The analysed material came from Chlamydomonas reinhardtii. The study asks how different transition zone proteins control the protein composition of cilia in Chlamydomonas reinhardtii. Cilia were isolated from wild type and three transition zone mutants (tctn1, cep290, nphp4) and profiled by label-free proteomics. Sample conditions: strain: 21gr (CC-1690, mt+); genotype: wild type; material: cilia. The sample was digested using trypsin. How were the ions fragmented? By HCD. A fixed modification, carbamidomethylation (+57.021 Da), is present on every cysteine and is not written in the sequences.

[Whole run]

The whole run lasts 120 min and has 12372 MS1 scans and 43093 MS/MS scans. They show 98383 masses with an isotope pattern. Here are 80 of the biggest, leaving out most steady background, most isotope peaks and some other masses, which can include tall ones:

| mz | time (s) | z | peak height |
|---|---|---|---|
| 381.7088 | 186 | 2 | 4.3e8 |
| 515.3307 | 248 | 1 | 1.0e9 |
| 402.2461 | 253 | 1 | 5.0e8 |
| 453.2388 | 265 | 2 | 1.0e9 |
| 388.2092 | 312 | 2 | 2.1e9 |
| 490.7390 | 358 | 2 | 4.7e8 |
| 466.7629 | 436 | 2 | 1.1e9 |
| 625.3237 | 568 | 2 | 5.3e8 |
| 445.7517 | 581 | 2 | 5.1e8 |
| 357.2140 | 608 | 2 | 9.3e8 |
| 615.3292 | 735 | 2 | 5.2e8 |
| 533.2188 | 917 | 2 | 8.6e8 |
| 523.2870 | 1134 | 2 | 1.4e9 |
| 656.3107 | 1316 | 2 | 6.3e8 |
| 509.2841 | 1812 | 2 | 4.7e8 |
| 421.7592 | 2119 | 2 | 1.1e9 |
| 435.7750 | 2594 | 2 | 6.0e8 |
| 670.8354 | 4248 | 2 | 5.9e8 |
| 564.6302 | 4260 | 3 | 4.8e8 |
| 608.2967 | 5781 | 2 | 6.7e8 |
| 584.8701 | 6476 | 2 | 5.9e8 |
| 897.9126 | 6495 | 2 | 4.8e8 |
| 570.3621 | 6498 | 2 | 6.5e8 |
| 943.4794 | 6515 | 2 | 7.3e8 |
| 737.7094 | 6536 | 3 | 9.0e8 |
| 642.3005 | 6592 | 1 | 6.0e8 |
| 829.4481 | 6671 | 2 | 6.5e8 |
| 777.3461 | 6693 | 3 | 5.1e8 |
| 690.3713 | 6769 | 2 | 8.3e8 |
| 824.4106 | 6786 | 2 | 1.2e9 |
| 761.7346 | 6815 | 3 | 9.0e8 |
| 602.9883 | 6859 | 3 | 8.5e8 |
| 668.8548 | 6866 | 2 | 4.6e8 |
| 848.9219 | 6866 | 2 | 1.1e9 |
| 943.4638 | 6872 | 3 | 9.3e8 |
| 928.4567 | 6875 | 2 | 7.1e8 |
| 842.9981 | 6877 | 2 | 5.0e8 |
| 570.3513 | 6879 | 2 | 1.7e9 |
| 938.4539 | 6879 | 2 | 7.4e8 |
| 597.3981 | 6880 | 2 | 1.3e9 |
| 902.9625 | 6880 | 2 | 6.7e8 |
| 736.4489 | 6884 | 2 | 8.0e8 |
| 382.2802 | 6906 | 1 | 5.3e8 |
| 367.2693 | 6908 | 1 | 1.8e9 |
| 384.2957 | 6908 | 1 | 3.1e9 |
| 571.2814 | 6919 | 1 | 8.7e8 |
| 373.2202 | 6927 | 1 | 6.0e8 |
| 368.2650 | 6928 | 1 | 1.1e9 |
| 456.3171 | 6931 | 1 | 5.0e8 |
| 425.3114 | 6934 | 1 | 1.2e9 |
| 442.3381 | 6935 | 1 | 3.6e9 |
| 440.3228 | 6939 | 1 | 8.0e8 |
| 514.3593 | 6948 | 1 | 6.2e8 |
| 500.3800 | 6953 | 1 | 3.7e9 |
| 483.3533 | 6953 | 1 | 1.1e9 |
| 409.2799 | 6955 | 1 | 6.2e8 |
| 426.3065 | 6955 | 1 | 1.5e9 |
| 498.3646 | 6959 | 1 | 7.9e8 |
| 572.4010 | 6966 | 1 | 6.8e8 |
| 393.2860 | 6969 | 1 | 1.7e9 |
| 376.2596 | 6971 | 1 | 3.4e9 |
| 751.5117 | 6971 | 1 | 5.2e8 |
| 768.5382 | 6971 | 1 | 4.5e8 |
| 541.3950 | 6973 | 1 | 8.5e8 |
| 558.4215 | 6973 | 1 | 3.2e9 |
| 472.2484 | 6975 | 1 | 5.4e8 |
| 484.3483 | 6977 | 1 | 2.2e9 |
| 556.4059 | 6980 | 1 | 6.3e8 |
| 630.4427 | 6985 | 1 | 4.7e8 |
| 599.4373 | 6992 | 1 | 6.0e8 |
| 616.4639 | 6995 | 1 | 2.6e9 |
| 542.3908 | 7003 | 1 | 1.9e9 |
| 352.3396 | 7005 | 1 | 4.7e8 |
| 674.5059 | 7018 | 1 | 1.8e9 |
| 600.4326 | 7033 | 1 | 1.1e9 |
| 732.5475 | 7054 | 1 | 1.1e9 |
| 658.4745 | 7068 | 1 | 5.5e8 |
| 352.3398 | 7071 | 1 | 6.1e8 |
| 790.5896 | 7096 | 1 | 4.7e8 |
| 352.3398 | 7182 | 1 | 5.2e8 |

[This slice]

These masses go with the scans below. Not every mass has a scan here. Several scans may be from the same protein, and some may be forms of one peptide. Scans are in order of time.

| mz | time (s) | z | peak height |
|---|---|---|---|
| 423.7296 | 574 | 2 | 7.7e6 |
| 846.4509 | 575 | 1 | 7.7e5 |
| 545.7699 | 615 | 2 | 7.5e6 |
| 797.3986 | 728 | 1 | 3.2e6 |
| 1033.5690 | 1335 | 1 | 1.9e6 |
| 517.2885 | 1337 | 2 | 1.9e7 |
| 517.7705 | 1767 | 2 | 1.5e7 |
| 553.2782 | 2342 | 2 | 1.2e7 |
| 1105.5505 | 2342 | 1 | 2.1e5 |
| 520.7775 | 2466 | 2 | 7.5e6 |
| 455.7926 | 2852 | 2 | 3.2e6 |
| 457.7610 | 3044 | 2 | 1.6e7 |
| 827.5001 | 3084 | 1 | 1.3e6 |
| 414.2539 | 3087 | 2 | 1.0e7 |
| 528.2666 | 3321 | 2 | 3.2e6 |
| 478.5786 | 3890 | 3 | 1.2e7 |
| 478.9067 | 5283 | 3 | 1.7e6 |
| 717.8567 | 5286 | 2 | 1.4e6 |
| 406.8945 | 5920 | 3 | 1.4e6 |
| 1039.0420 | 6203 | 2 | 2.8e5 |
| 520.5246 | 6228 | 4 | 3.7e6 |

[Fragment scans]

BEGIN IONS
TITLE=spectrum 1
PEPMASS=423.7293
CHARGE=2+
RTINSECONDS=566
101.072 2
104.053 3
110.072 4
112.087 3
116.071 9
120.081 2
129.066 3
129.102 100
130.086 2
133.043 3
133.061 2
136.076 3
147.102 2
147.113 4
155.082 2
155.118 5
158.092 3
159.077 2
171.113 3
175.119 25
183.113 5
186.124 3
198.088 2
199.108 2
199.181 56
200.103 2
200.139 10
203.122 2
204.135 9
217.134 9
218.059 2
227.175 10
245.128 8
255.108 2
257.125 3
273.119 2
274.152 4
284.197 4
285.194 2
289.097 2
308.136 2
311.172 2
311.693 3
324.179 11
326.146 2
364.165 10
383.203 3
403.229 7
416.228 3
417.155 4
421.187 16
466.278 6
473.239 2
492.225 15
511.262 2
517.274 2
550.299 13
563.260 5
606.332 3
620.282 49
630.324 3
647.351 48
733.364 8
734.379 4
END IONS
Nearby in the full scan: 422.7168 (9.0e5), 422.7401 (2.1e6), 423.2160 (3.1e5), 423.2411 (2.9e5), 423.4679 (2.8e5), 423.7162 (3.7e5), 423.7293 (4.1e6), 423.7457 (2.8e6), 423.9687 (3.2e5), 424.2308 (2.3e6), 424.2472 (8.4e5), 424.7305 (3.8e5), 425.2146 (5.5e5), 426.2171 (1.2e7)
Matched peaks: 147.113 y1 +K, 204.135 y2 +G, 364.165 y3 +C, 421.187 y4 +G, 492.225 y5 +A, 563.260 y6 +A, 620.282 y7 +G, 733.364 y8 +L, 227.175 b2 +LL, 284.197 b3 +G, 129.102 y1-H2O, 130.086 y1-NH3, 186.124 y2-H2O, 199.181 a2, 200.103 int(GAA), 257.125 int(GAAG), 289.097 int(AGC), 133.043 immonium C(cam)
Proposed sequence: LLGAAGCGK
Chance of being right: 99%
From: Dynein beta chain, flagellar outer arm (ODA4, Q39565)

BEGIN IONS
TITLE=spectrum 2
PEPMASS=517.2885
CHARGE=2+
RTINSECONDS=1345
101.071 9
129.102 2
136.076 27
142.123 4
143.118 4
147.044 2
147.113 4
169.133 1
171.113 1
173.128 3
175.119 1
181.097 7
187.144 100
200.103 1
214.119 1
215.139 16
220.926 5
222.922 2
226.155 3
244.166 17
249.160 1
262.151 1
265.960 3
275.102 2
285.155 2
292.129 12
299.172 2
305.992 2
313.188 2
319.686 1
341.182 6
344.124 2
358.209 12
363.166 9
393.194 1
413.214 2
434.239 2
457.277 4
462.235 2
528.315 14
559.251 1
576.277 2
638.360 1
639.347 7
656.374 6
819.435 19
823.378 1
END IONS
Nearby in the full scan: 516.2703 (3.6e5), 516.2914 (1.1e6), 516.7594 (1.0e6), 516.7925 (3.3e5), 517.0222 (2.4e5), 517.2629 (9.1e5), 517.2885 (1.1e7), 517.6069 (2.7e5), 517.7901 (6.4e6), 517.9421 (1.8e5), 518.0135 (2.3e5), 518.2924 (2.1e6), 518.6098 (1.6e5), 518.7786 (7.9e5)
Matched peaks: 147.113 y1 +K, 244.166 y2 +P, 358.209 y3 +N, 457.277 y4 +V, 528.315 y5 +A, 656.374 y6 +Q, 819.435 y7 +Y, 215.139 b2 +TI, 129.102 y1-H2O, 226.155 y2-H2O, 341.182 y3-NH3, 639.347 y6-NH3, 187.144 a2, 143.118 int(AV-CO), 171.113 int(AV), 200.103 int(QA), 214.119 int(VN), 285.155 int(AVN), 292.129 int(YQ), 299.172 int(QAV), 363.166 int(YQA), 413.214 int(QAVN), 462.235 int(YQAV), 101.071 immonium Q, 136.076 immonium Y
Proposed sequence: TIYQAVNPK
Chance of being right: 99%
From: Dynein beta chain, flagellar outer arm (ODA4, Q39565)

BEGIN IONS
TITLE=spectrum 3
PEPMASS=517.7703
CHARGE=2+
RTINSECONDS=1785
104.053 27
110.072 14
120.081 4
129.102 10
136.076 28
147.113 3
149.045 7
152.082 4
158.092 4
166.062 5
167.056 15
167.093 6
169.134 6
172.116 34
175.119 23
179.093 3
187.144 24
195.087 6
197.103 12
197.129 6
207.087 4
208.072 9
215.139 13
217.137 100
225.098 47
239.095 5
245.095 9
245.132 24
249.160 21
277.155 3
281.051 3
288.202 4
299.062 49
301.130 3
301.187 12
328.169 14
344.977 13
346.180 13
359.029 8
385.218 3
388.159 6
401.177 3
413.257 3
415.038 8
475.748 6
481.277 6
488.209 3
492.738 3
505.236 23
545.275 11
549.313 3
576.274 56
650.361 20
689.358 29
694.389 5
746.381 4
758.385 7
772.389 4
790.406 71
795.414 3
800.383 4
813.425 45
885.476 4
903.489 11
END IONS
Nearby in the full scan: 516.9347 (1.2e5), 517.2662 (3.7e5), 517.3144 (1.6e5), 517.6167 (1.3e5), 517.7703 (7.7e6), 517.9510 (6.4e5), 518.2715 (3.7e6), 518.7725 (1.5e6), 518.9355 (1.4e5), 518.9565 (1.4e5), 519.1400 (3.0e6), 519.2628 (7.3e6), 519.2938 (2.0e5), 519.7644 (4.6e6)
Matched peaks: 175.119 y1 +R, 505.236 y4 +SNE, 576.274 y5 +A, 689.358 y6 +L, 790.406 y7 +T, 903.489 y8 +L, 245.132 b2 +ML, 346.180 b3 +T, 158.092 y1-NH3, 401.177 y3-NH3, 488.209 y4-NH3, 772.389 y7-H2O, 885.476 y8-H2O, 328.169 b3-H2O, 217.137 a2, 187.144 int(LT-CO), 197.129 int(LT-H2O), 215.139 int(LT), 104.053 immonium M
Proposed sequence: MLTLASNER
Chance of being right: 99%
From: Dynein beta chain, flagellar outer arm (ODA4, Q39565)

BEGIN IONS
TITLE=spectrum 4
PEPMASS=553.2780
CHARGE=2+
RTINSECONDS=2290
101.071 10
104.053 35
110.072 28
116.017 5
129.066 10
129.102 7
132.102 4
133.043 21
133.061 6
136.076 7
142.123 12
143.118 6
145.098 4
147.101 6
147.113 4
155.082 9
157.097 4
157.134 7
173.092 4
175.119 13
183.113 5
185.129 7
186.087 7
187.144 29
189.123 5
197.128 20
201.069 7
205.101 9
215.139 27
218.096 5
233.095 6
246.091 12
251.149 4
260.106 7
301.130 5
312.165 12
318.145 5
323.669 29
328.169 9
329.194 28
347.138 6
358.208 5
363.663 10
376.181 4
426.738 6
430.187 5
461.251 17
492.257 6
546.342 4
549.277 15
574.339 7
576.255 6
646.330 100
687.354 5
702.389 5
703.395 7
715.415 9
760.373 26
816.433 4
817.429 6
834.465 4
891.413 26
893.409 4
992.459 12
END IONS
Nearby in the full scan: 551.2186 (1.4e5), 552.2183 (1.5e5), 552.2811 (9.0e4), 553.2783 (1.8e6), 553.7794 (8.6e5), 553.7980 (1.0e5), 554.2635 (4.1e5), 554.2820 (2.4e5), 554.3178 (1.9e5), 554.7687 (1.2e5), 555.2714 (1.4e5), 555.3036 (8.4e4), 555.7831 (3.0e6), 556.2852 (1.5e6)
Matched peaks: 175.119 y1 +R, 329.194 y3 +PG, 492.257 y4 +Y, 549.277 y5 +G, 646.330 y6 +P, 323.669 y6²⁺, 760.373 y7 +N, 891.413 y8 +M, 992.459 y9 +T, 215.139 b2 +IT, 312.165 y3-NH3, 197.128 b2-H2O, 328.169 b3-H2O, 187.144 a2, 155.082 int(PG), 205.101 int(TM-CO), 218.096 int(MN-CO), 233.095 int(TM), 246.091 int(MN), 318.145 int(PGY), 347.138 int(TMN), 104.053 immonium M, 136.076 immonium Y
Proposed sequence: ITMNPGYPGR
Chance of being right: 99%
From: Dynein beta chain, flagellar outer arm (ODA4, Q39565)

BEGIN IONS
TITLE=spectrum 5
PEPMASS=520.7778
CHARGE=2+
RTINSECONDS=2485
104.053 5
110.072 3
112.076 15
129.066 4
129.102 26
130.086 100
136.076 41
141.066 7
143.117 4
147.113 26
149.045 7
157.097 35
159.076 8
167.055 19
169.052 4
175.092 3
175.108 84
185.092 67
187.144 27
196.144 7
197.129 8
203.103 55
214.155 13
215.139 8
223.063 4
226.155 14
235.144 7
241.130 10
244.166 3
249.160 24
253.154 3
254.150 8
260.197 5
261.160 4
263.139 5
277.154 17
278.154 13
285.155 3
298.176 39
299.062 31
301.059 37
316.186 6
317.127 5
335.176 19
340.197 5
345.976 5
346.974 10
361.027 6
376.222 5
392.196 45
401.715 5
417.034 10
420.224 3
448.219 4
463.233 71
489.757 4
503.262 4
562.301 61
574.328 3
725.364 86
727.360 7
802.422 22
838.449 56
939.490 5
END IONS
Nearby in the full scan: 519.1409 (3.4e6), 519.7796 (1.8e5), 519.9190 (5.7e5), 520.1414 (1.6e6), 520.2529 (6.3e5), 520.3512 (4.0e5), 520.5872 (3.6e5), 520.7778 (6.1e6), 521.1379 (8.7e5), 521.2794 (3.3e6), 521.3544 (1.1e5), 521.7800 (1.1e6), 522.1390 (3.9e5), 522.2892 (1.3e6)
Matched peaks: 147.113 y1 +K, 278.154 y2 +M, 335.176 y3 +G, 392.196 y4 +G, 463.233 y5 +A, 562.301 y6 +V, 725.364 y7 +Y, 838.449 y8 +L, 939.490 y9 +T, 203.103 b2 +TT, 316.186 b3 +L, 129.102 y1-H2O, 130.086 y1-NH3, 185.092 b2-H2O, 298.176 b3-H2O, 175.108 a2, 129.066 int(AG), 187.144 int(TL-CO), 197.129 int(TL-H2O), 215.139 int(TL), 235.144 int(YV-CO), 249.160 int(LY-CO), 263.139 int(YV), 277.154 int(LY), 285.155 int(VAGG), 317.127 int(AGGM), 376.222 int(LYV), 104.053 immonium M, 136.076 immonium Y
Proposed sequence: TTLYVAGGMK
Chance of being right: 99%
From: Dynein beta chain, flagellar outer arm (ODA4, Q39565)

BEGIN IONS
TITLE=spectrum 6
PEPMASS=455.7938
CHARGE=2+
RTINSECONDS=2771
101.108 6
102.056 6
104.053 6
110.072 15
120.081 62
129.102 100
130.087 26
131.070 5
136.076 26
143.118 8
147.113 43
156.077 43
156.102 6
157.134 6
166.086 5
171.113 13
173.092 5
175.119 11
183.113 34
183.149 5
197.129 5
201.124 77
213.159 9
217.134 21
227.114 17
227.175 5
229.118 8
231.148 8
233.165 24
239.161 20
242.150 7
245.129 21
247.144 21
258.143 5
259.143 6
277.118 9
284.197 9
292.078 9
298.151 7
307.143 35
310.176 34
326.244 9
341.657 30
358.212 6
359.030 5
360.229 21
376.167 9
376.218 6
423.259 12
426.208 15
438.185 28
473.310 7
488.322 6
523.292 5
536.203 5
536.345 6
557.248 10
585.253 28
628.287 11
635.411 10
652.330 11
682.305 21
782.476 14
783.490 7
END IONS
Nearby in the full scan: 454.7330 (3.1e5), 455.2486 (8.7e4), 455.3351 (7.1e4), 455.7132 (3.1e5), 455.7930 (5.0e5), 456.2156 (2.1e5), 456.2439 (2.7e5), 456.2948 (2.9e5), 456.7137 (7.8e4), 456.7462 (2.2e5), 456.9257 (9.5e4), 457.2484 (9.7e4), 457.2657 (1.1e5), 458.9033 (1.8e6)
Matched peaks: 147.113 y1 +K, 310.176 y2 +Y, 423.259 y3 +L, 536.345 y4 +I, 635.411 y5 +V, 782.476 y6 +F, 488.322 b4, 129.102 y1-H2O, 130.087 y1-NH3, 259.143 b2-NH3, 358.212 b3-NH3, 101.108 a1, 326.244 int(VIL), 360.229 int(FVI), 473.310 int(FVIL), 120.081 immonium F, 136.076 immonium Y
Proposed sequence: KFVILYK
Chance of being right: 99%
From: Dynein beta chain, flagellar outer arm (ODA4, Q39565)

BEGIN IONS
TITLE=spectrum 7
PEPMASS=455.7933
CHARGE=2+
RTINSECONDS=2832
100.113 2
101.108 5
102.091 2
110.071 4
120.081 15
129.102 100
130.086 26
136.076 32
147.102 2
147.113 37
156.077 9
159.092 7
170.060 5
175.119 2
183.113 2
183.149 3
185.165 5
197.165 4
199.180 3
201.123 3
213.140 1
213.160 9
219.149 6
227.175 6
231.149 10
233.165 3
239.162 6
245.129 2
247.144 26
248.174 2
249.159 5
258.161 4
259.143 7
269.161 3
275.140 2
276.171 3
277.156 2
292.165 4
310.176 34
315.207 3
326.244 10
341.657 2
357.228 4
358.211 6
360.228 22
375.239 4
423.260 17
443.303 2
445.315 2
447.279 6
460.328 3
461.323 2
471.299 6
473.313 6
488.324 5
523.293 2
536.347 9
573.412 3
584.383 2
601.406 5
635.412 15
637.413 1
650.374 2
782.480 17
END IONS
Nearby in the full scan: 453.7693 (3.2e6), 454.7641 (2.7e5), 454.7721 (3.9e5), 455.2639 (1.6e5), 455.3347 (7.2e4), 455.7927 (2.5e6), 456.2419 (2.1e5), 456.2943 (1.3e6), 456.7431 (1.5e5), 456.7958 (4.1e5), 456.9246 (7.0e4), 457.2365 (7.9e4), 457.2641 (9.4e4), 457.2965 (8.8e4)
Same precursor as scan 6. The peaks in common include that scan's b4, y1, y2, y3, y4, y5 and y6.
Matched peaks: 147.113 y1 +K, 310.176 y2 +Y, 423.260 y3 +L, 536.347 y4 +I, 635.412 y5 +V, 782.480 y6 +F, 276.171 b2 +KF, 375.239 b3 +V, 488.324 b4 +I, 601.406 b5 +L, 129.102 y1-H2O, 130.086 y1-NH3, 292.165 y2-H2O, 258.161 b2-H2O, 259.143 b2-NH3, 357.228 b3-H2O, 358.211 b3-NH3, 471.299 b4-NH3, 584.383 b5-NH3, 101.108 a1, 248.174 a2, 460.328 a4, 573.412 a5, 447.279 precursor-NH3²⁺, 185.165 int(VI-CO), 199.180 int(IL-CO), 213.160 int(VI), 219.149 int(FV-CO), 227.175 int(IL), 247.144 int(FV), 249.159 int(LY-CO), 277.156 int(LY), 326.244 int(VIL), 360.228 int(FVI), 473.313 int(FVIL), 120.081 immonium F, 136.076 immonium Y
Proposed sequence: KFVILYK
Chance of being right: 99%
From: Dynein beta chain, flagellar outer arm (ODA4, Q39565)

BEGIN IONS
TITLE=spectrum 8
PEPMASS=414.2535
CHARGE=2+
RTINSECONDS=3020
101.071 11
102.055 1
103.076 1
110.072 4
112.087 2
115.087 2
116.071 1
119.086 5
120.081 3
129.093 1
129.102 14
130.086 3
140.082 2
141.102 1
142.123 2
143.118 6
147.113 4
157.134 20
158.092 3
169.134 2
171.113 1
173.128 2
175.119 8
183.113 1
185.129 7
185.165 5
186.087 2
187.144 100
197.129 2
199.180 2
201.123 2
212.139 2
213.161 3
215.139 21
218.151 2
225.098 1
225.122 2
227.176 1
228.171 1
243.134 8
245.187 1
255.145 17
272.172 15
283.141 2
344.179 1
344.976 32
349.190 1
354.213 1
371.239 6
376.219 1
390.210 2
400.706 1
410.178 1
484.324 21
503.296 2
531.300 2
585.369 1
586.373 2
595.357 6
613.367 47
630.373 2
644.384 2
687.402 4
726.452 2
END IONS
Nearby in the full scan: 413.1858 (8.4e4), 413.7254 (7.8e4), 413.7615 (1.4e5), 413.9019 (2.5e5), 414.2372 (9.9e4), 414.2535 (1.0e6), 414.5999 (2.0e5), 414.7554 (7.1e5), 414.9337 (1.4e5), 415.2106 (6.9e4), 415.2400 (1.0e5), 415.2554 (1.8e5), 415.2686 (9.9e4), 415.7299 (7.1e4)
Matched peaks: 175.119 y1 +R, 272.172 y2 +P, 371.239 y3 +V, 484.324 y4 +L, 613.367 y5 +E, 726.452 y6 +L, 215.139 b2 +TL, 344.179 b3 +E, 158.092 y1-NH3, 255.145 y2-NH3, 354.213 y3-NH3, 595.357 y5-H2O, 197.129 b2-H2O, 187.144 a2, 185.165 int(LV-CO), 213.161 int(LV), 225.122 int(LE-H2O), 243.134 int(LE), 102.055 immonium E, 112.087 immonium R-NH3
Proposed sequence: TLELVPR
Chance of being right: 99%
From: Dynein beta chain, flagellar outer arm (ODA4, Q39565)

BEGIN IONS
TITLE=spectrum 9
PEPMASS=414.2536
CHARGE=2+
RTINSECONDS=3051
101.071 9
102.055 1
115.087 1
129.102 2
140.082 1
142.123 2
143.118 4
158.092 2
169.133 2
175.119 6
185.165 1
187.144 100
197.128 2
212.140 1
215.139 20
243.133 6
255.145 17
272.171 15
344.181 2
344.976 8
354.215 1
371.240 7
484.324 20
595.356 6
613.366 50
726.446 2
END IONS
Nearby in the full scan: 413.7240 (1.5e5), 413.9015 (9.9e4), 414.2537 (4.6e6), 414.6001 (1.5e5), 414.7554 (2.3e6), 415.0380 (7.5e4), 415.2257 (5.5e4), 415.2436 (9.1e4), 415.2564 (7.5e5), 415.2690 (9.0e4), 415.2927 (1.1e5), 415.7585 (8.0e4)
Same precursor as scan 8. Shared peaks include scan 8's b2, b3, y1, y2, y3, y4, y5 and y6.
Matched peaks: 175.119 y1 +R, 272.171 y2 +P, 371.240 y3 +V, 484.324 y4 +L, 613.366 y5 +E, 726.446 y6 +L, 215.139 b2 +TL, 344.181 b3 +E, 158.092 y1-NH3, 255.145 y2-NH3, 354.215 y3-NH3, 595.356 y5-H2O, 197.128 b2-H2O, 187.144 a2, 243.133 int(LE), 102.055 immonium E
Proposed sequence: TLELVPR
Chance of being right: 99%
From: Dynein beta chain, flagellar outer arm (ODA4, Q39565)

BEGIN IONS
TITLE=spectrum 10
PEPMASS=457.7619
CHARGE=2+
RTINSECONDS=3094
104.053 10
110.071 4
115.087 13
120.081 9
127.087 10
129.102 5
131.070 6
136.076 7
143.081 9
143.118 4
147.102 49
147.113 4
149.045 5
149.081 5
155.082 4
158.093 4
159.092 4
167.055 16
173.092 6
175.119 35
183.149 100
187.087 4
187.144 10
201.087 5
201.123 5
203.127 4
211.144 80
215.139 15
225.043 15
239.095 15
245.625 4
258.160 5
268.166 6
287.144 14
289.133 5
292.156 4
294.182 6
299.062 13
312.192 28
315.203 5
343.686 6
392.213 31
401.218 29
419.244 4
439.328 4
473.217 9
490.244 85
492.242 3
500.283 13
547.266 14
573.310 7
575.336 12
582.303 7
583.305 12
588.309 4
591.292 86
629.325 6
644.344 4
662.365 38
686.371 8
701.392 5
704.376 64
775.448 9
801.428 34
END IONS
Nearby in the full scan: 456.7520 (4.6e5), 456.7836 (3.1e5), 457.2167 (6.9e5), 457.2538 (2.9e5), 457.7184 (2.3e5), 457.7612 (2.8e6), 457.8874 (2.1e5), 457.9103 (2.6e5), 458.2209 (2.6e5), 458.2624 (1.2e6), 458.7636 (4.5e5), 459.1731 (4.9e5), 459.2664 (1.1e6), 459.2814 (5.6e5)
Matched peaks: 175.119 y1 +R, 490.244 y4 +PSM, 245.625 y4²⁺, 591.292 y5 +T, 704.376 y6 +L, 801.428 y7 +P, 401.218 y7²⁺, 211.144 b2 +IP, 158.093 y1-NH3, 289.133 y2-NH3, 473.217 y4-NH3, 287.144 y5-H2O²⁺, 686.371 y6-H2O, 343.686 y6-H2O²⁺, 392.213 y7-H2O²⁺, 183.149 a2, 187.144 int(LT-CO), 215.139 int(LT), 294.182 int(PLT-H2O), 312.192 int(PLT), 104.053 immonium M
Proposed sequence: IPLTPSMR
Chance of being right: 99%
From: Dynein beta chain, flagellar outer arm (ODA4, Q39565)

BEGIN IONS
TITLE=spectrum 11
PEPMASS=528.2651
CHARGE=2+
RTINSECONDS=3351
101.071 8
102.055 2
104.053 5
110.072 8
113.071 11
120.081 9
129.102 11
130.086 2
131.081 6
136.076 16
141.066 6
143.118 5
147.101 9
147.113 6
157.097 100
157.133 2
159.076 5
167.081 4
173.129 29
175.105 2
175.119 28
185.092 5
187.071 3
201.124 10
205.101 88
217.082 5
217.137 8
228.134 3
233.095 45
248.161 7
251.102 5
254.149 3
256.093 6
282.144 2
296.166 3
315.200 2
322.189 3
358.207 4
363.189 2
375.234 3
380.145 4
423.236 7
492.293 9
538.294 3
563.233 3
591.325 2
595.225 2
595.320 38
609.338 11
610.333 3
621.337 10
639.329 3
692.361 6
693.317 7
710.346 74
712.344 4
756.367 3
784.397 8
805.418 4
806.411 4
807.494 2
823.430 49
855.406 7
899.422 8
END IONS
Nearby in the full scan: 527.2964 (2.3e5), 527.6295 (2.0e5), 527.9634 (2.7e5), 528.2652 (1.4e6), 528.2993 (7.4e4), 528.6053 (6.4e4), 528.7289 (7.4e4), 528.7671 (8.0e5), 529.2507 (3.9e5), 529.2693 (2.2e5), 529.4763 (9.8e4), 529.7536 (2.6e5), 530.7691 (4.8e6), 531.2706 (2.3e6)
Matched peaks: 175.119 y1 +R, 322.189 y2 +F, 423.236 y3 +T, 609.338 y5 +SV, 756.367 y6 +M(+15.99), 187.071 b2 +EG, 591.325 y5-H2O, 296.166 y5-H2O²⁺, 282.144 b3-H2O, 102.055 a1, 159.076 a2, 104.053 immonium M, 120.081 immonium F
Proposed sequence: EGLM(+15.99)SVTFR
Chance of being right: 90%
From: Dynein beta chain, flagellar outer arm (ODA4, Q39565)

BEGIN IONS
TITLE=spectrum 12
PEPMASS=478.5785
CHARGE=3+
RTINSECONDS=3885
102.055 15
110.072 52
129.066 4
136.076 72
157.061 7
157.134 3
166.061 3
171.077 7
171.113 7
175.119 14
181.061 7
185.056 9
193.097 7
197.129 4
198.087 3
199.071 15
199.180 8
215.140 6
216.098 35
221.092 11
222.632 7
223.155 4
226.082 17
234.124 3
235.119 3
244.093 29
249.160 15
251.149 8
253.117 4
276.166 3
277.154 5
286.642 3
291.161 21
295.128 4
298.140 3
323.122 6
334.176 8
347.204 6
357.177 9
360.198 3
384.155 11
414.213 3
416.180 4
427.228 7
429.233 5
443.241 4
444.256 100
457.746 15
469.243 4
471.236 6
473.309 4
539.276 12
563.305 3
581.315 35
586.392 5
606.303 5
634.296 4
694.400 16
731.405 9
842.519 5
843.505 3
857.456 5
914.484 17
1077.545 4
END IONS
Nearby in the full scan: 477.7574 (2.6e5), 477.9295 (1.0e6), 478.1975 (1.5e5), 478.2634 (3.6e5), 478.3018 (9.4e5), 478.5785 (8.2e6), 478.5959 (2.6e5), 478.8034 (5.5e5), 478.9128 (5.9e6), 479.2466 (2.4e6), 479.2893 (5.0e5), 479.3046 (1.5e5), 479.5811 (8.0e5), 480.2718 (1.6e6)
Matched peaks: 175.119 y1 +R, 276.166 y2 +T, 347.204 y3 +A, 444.256 y4 +P, 222.632 y4²⁺, 581.315 y5 +H, 291.161 y5²⁺, 694.400 y6 +L, 857.456 y7 +Y, 429.233 y7²⁺, 914.484 y8 +G, 457.746 y8²⁺, 1077.545 y9 +Y, 539.276 y9²⁺, 244.093 b2 +NE, 357.177 b3 +L, 427.228 y4-NH3, 563.305 y5-H2O, 226.082 b2-H2O, 216.098 a2, 193.097 int(YG-CO), 221.092 int(YG), 223.155 int(LH-CO), 235.119 int(HP), 249.160 int(LY-CO), 251.149 int(LH), 277.154 int(LY), 334.176 int(LYG), 384.155 int(YGY), 414.213 int(YLH), 471.236 int(GYLH), 102.055 immonium E, 110.072 immonium H, 136.076 immonium Y
Proposed sequence: NELYGYLHPATR
Chance of being right: 99%
From: Dynein beta chain, flagellar outer arm (ODA4, Q39565)

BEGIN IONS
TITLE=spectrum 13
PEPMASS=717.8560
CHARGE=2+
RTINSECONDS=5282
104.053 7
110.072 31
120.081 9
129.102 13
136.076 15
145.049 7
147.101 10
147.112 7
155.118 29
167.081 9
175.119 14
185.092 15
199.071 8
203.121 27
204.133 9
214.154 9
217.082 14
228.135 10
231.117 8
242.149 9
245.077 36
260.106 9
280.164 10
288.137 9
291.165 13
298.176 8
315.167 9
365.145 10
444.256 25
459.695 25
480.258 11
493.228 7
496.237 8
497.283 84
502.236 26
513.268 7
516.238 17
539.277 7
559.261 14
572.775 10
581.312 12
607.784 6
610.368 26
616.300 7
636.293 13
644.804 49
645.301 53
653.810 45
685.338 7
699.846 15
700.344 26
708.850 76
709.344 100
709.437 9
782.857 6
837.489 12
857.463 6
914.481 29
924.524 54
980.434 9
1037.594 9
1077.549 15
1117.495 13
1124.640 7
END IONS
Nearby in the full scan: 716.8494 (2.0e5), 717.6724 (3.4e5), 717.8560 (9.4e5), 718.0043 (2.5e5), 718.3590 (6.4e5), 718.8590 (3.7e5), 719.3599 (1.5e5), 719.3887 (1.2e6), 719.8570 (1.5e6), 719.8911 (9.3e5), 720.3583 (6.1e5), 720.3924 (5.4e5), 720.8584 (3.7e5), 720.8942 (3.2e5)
Compared with scan 12, the neutral mass is about 0.98 Da heavier. Recurring here: that scan's y1, y4, y5, y7, y8, y9 and y9²⁺. Moved by the same mass: that scan's b2 to 245.077.
Matched peaks: 175.119 y1 +R, 444.256 y4 +PAT, 581.312 y5 +H, 857.463 y7 +YL, 914.481 y8 +G, 1077.549 y9 +Y, 539.277 y9²⁺, 245.077 b2 +N(+0.98)E, 217.082 a2, 708.850 precursor-H2O²⁺, 709.344 precursor-NH3²⁺, 110.072 immonium H, 136.076 immonium Y
Proposed sequence: N(+0.98)ELYGYLHPATR
Chance of being right: 85%
From: Dynein beta chain, flagellar outer arm (ODA4, Q39565)

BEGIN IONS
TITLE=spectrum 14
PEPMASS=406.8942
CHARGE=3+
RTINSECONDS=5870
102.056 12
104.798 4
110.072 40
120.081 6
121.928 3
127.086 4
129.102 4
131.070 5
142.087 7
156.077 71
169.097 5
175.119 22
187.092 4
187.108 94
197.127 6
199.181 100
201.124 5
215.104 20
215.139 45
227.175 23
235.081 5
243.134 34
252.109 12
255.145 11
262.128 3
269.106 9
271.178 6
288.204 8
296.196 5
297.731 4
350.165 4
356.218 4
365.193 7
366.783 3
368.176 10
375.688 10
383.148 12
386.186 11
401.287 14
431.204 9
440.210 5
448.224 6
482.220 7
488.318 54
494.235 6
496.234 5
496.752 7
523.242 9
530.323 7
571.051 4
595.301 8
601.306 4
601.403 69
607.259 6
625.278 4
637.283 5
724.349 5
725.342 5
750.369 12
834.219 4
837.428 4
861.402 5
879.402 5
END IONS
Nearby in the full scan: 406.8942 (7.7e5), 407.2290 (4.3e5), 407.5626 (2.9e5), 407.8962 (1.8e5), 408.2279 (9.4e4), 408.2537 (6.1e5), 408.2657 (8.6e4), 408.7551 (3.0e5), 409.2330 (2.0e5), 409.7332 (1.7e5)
Matched peaks: 156.077 y1 +H, 255.145 y2 +V, 386.186 y3 +M, 523.242 y4 +H, 262.128 y4²⁺, 637.283 y5 +N, 750.369 y6 +I, 375.688 y6²⁺, 440.210 y7²⁺ +E, 496.752 y8²⁺ +L, 227.175 b2 +LL, 368.176 y3-H2O, 861.402 y7-H2O, 431.204 y7-H2O²⁺, 199.181 a2, 356.218 int(LLE), 365.193 int(INH), 383.148 int(NHM), 482.220 int(NHMV), 494.235 int(EINH), 496.234 int(INHM), 102.056 immonium E, 110.072 immonium H
Proposed sequence: LLLEINHMVH
Chance of being right: 99%
From: Dynein beta chain, flagellar outer arm (ODA4, Q39565)

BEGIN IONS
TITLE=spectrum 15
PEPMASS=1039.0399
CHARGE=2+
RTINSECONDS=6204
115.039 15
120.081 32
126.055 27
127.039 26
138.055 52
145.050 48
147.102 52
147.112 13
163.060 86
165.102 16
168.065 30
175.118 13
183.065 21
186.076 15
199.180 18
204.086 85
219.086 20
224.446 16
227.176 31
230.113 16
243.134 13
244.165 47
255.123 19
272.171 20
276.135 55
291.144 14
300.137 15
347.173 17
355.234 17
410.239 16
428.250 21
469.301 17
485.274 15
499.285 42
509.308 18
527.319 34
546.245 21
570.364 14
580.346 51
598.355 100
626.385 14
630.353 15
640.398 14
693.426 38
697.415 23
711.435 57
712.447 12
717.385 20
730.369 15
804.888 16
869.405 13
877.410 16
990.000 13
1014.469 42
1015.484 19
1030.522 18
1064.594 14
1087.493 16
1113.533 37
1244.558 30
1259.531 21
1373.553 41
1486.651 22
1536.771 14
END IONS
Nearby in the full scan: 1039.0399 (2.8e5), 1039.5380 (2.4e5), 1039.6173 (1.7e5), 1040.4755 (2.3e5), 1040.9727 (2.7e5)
Compared with scan 14, this peptide measures about 858.40 Da heavier. The peaks in common include scan 14's b2. Shifted by that mass, divided by the ion's charge: scan 14's y1 to 1014.469 (y9 here), y2 to 1113.533 (y10 here), y6²⁺ to 804.888 (y14²⁺ here), y7²⁺ to 869.405 (y15²⁺ here).
Matched peaks: 175.118 y1 +R, 630.353 y6, 717.385 y7 +S, 877.410 y8 +C, 1014.469 y9 +H, 1113.533 y10 +V, 1244.558 y11 +M, 804.888 y14²⁺ +INH, 869.405 y15²⁺ +E, 227.176 b2 +LL, 469.301 b4 +LE, 199.180 a2, 1030.522 precursor-NH3²⁺
Proposed sequence: LLLEINHMVHCSPATVSR
Chance of being right: 90%
From: Dynein beta chain, flagellar outer arm (ODA4, Q39565)

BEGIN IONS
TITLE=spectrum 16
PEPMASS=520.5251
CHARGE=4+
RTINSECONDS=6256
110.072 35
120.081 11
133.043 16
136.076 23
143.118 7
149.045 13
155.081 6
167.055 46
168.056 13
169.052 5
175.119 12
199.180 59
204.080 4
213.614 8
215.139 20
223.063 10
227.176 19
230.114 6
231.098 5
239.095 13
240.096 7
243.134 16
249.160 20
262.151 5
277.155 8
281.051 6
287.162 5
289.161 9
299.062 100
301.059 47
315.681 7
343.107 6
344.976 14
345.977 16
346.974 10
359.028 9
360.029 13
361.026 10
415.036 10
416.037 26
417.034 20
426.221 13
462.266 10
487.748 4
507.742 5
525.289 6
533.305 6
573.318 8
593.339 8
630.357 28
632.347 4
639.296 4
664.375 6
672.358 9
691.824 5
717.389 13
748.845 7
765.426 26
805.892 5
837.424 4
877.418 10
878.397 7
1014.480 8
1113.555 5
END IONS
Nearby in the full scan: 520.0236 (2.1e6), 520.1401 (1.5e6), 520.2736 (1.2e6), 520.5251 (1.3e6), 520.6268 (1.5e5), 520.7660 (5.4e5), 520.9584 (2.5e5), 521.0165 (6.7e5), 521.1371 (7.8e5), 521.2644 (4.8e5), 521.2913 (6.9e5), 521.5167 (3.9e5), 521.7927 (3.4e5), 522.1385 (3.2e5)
Matched peaks: 175.119 y1 +R, 262.151 y2 +S, 462.266 y4 +TV, 533.305 y5 +A, 630.357 y6 +P, 315.681 y6²⁺, 717.389 y7 +S, 877.418 y8 +C, 1014.480 y9 +H, 507.742 y9²⁺, 1113.555 y10 +V, 227.176 b2 +LL, 199.180 a2, 110.072 immonium H, 133.043 immonium C(cam)
Proposed sequence: LLLEINHMVHCSPATVSR as its M+2 isotope
Chance of being right: 98%
From: Dynein beta chain, flagellar outer arm (ODA4, Q39565)

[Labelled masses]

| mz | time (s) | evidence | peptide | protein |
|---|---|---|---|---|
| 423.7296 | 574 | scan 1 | LLGAAGCGK | ODA4 |
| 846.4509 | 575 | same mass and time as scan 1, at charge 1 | LLGAAGCGK | ODA4 |
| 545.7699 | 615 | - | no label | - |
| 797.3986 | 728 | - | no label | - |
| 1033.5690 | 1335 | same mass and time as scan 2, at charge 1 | TIYQAVNPK | ODA4 |
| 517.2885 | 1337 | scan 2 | TIYQAVNPK | ODA4 |
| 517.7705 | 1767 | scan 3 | MLTLASNER | ODA4 |
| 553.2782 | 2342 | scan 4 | ITMNPGYPGR | ODA4 |
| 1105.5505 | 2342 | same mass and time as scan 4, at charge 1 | ITMNPGYPGR | ODA4 |
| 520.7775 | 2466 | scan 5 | TTLYVAGGMK | ODA4 |
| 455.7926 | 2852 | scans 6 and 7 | KFVILYK | ODA4 |
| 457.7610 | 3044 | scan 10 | IPLTPSMR | ODA4 |
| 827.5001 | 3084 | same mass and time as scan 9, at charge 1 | TLELVPR | ODA4 |
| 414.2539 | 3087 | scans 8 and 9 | TLELVPR | ODA4 |
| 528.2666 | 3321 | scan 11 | EGLM(+15.99)SVTFR | ODA4 |
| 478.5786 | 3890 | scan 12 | NELYGYLHPATR | ODA4 |
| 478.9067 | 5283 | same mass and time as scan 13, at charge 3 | N(+0.98)ELYGYLHPATR | ODA4 |
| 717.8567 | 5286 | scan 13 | N(+0.98)ELYGYLHPATR | ODA4 |
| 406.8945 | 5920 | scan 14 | LLLEINHMVH | ODA4 |
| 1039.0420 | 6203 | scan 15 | LLLEINHMVHCSPATVSR | ODA4 |
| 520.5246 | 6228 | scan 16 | LLLEINHMVHCSPATVSR as its M+2 isotope | ODA4 |

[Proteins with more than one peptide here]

- Scans 1, 2, 3, 4, 5, 6, 7, 8, 9, 10, 11, 12, 13, 14, 15 and 16: 12 peptides of Dynein beta chain, flagellar outer arm (ODA4, Q39565). These scans cover residues 2019-2028, 2071-2077, 2098-2107, 2150-2156, 2200-2208, 2226-2234, 2239-2250, 2254-2262 and 2298-2332 of its 4568 residues.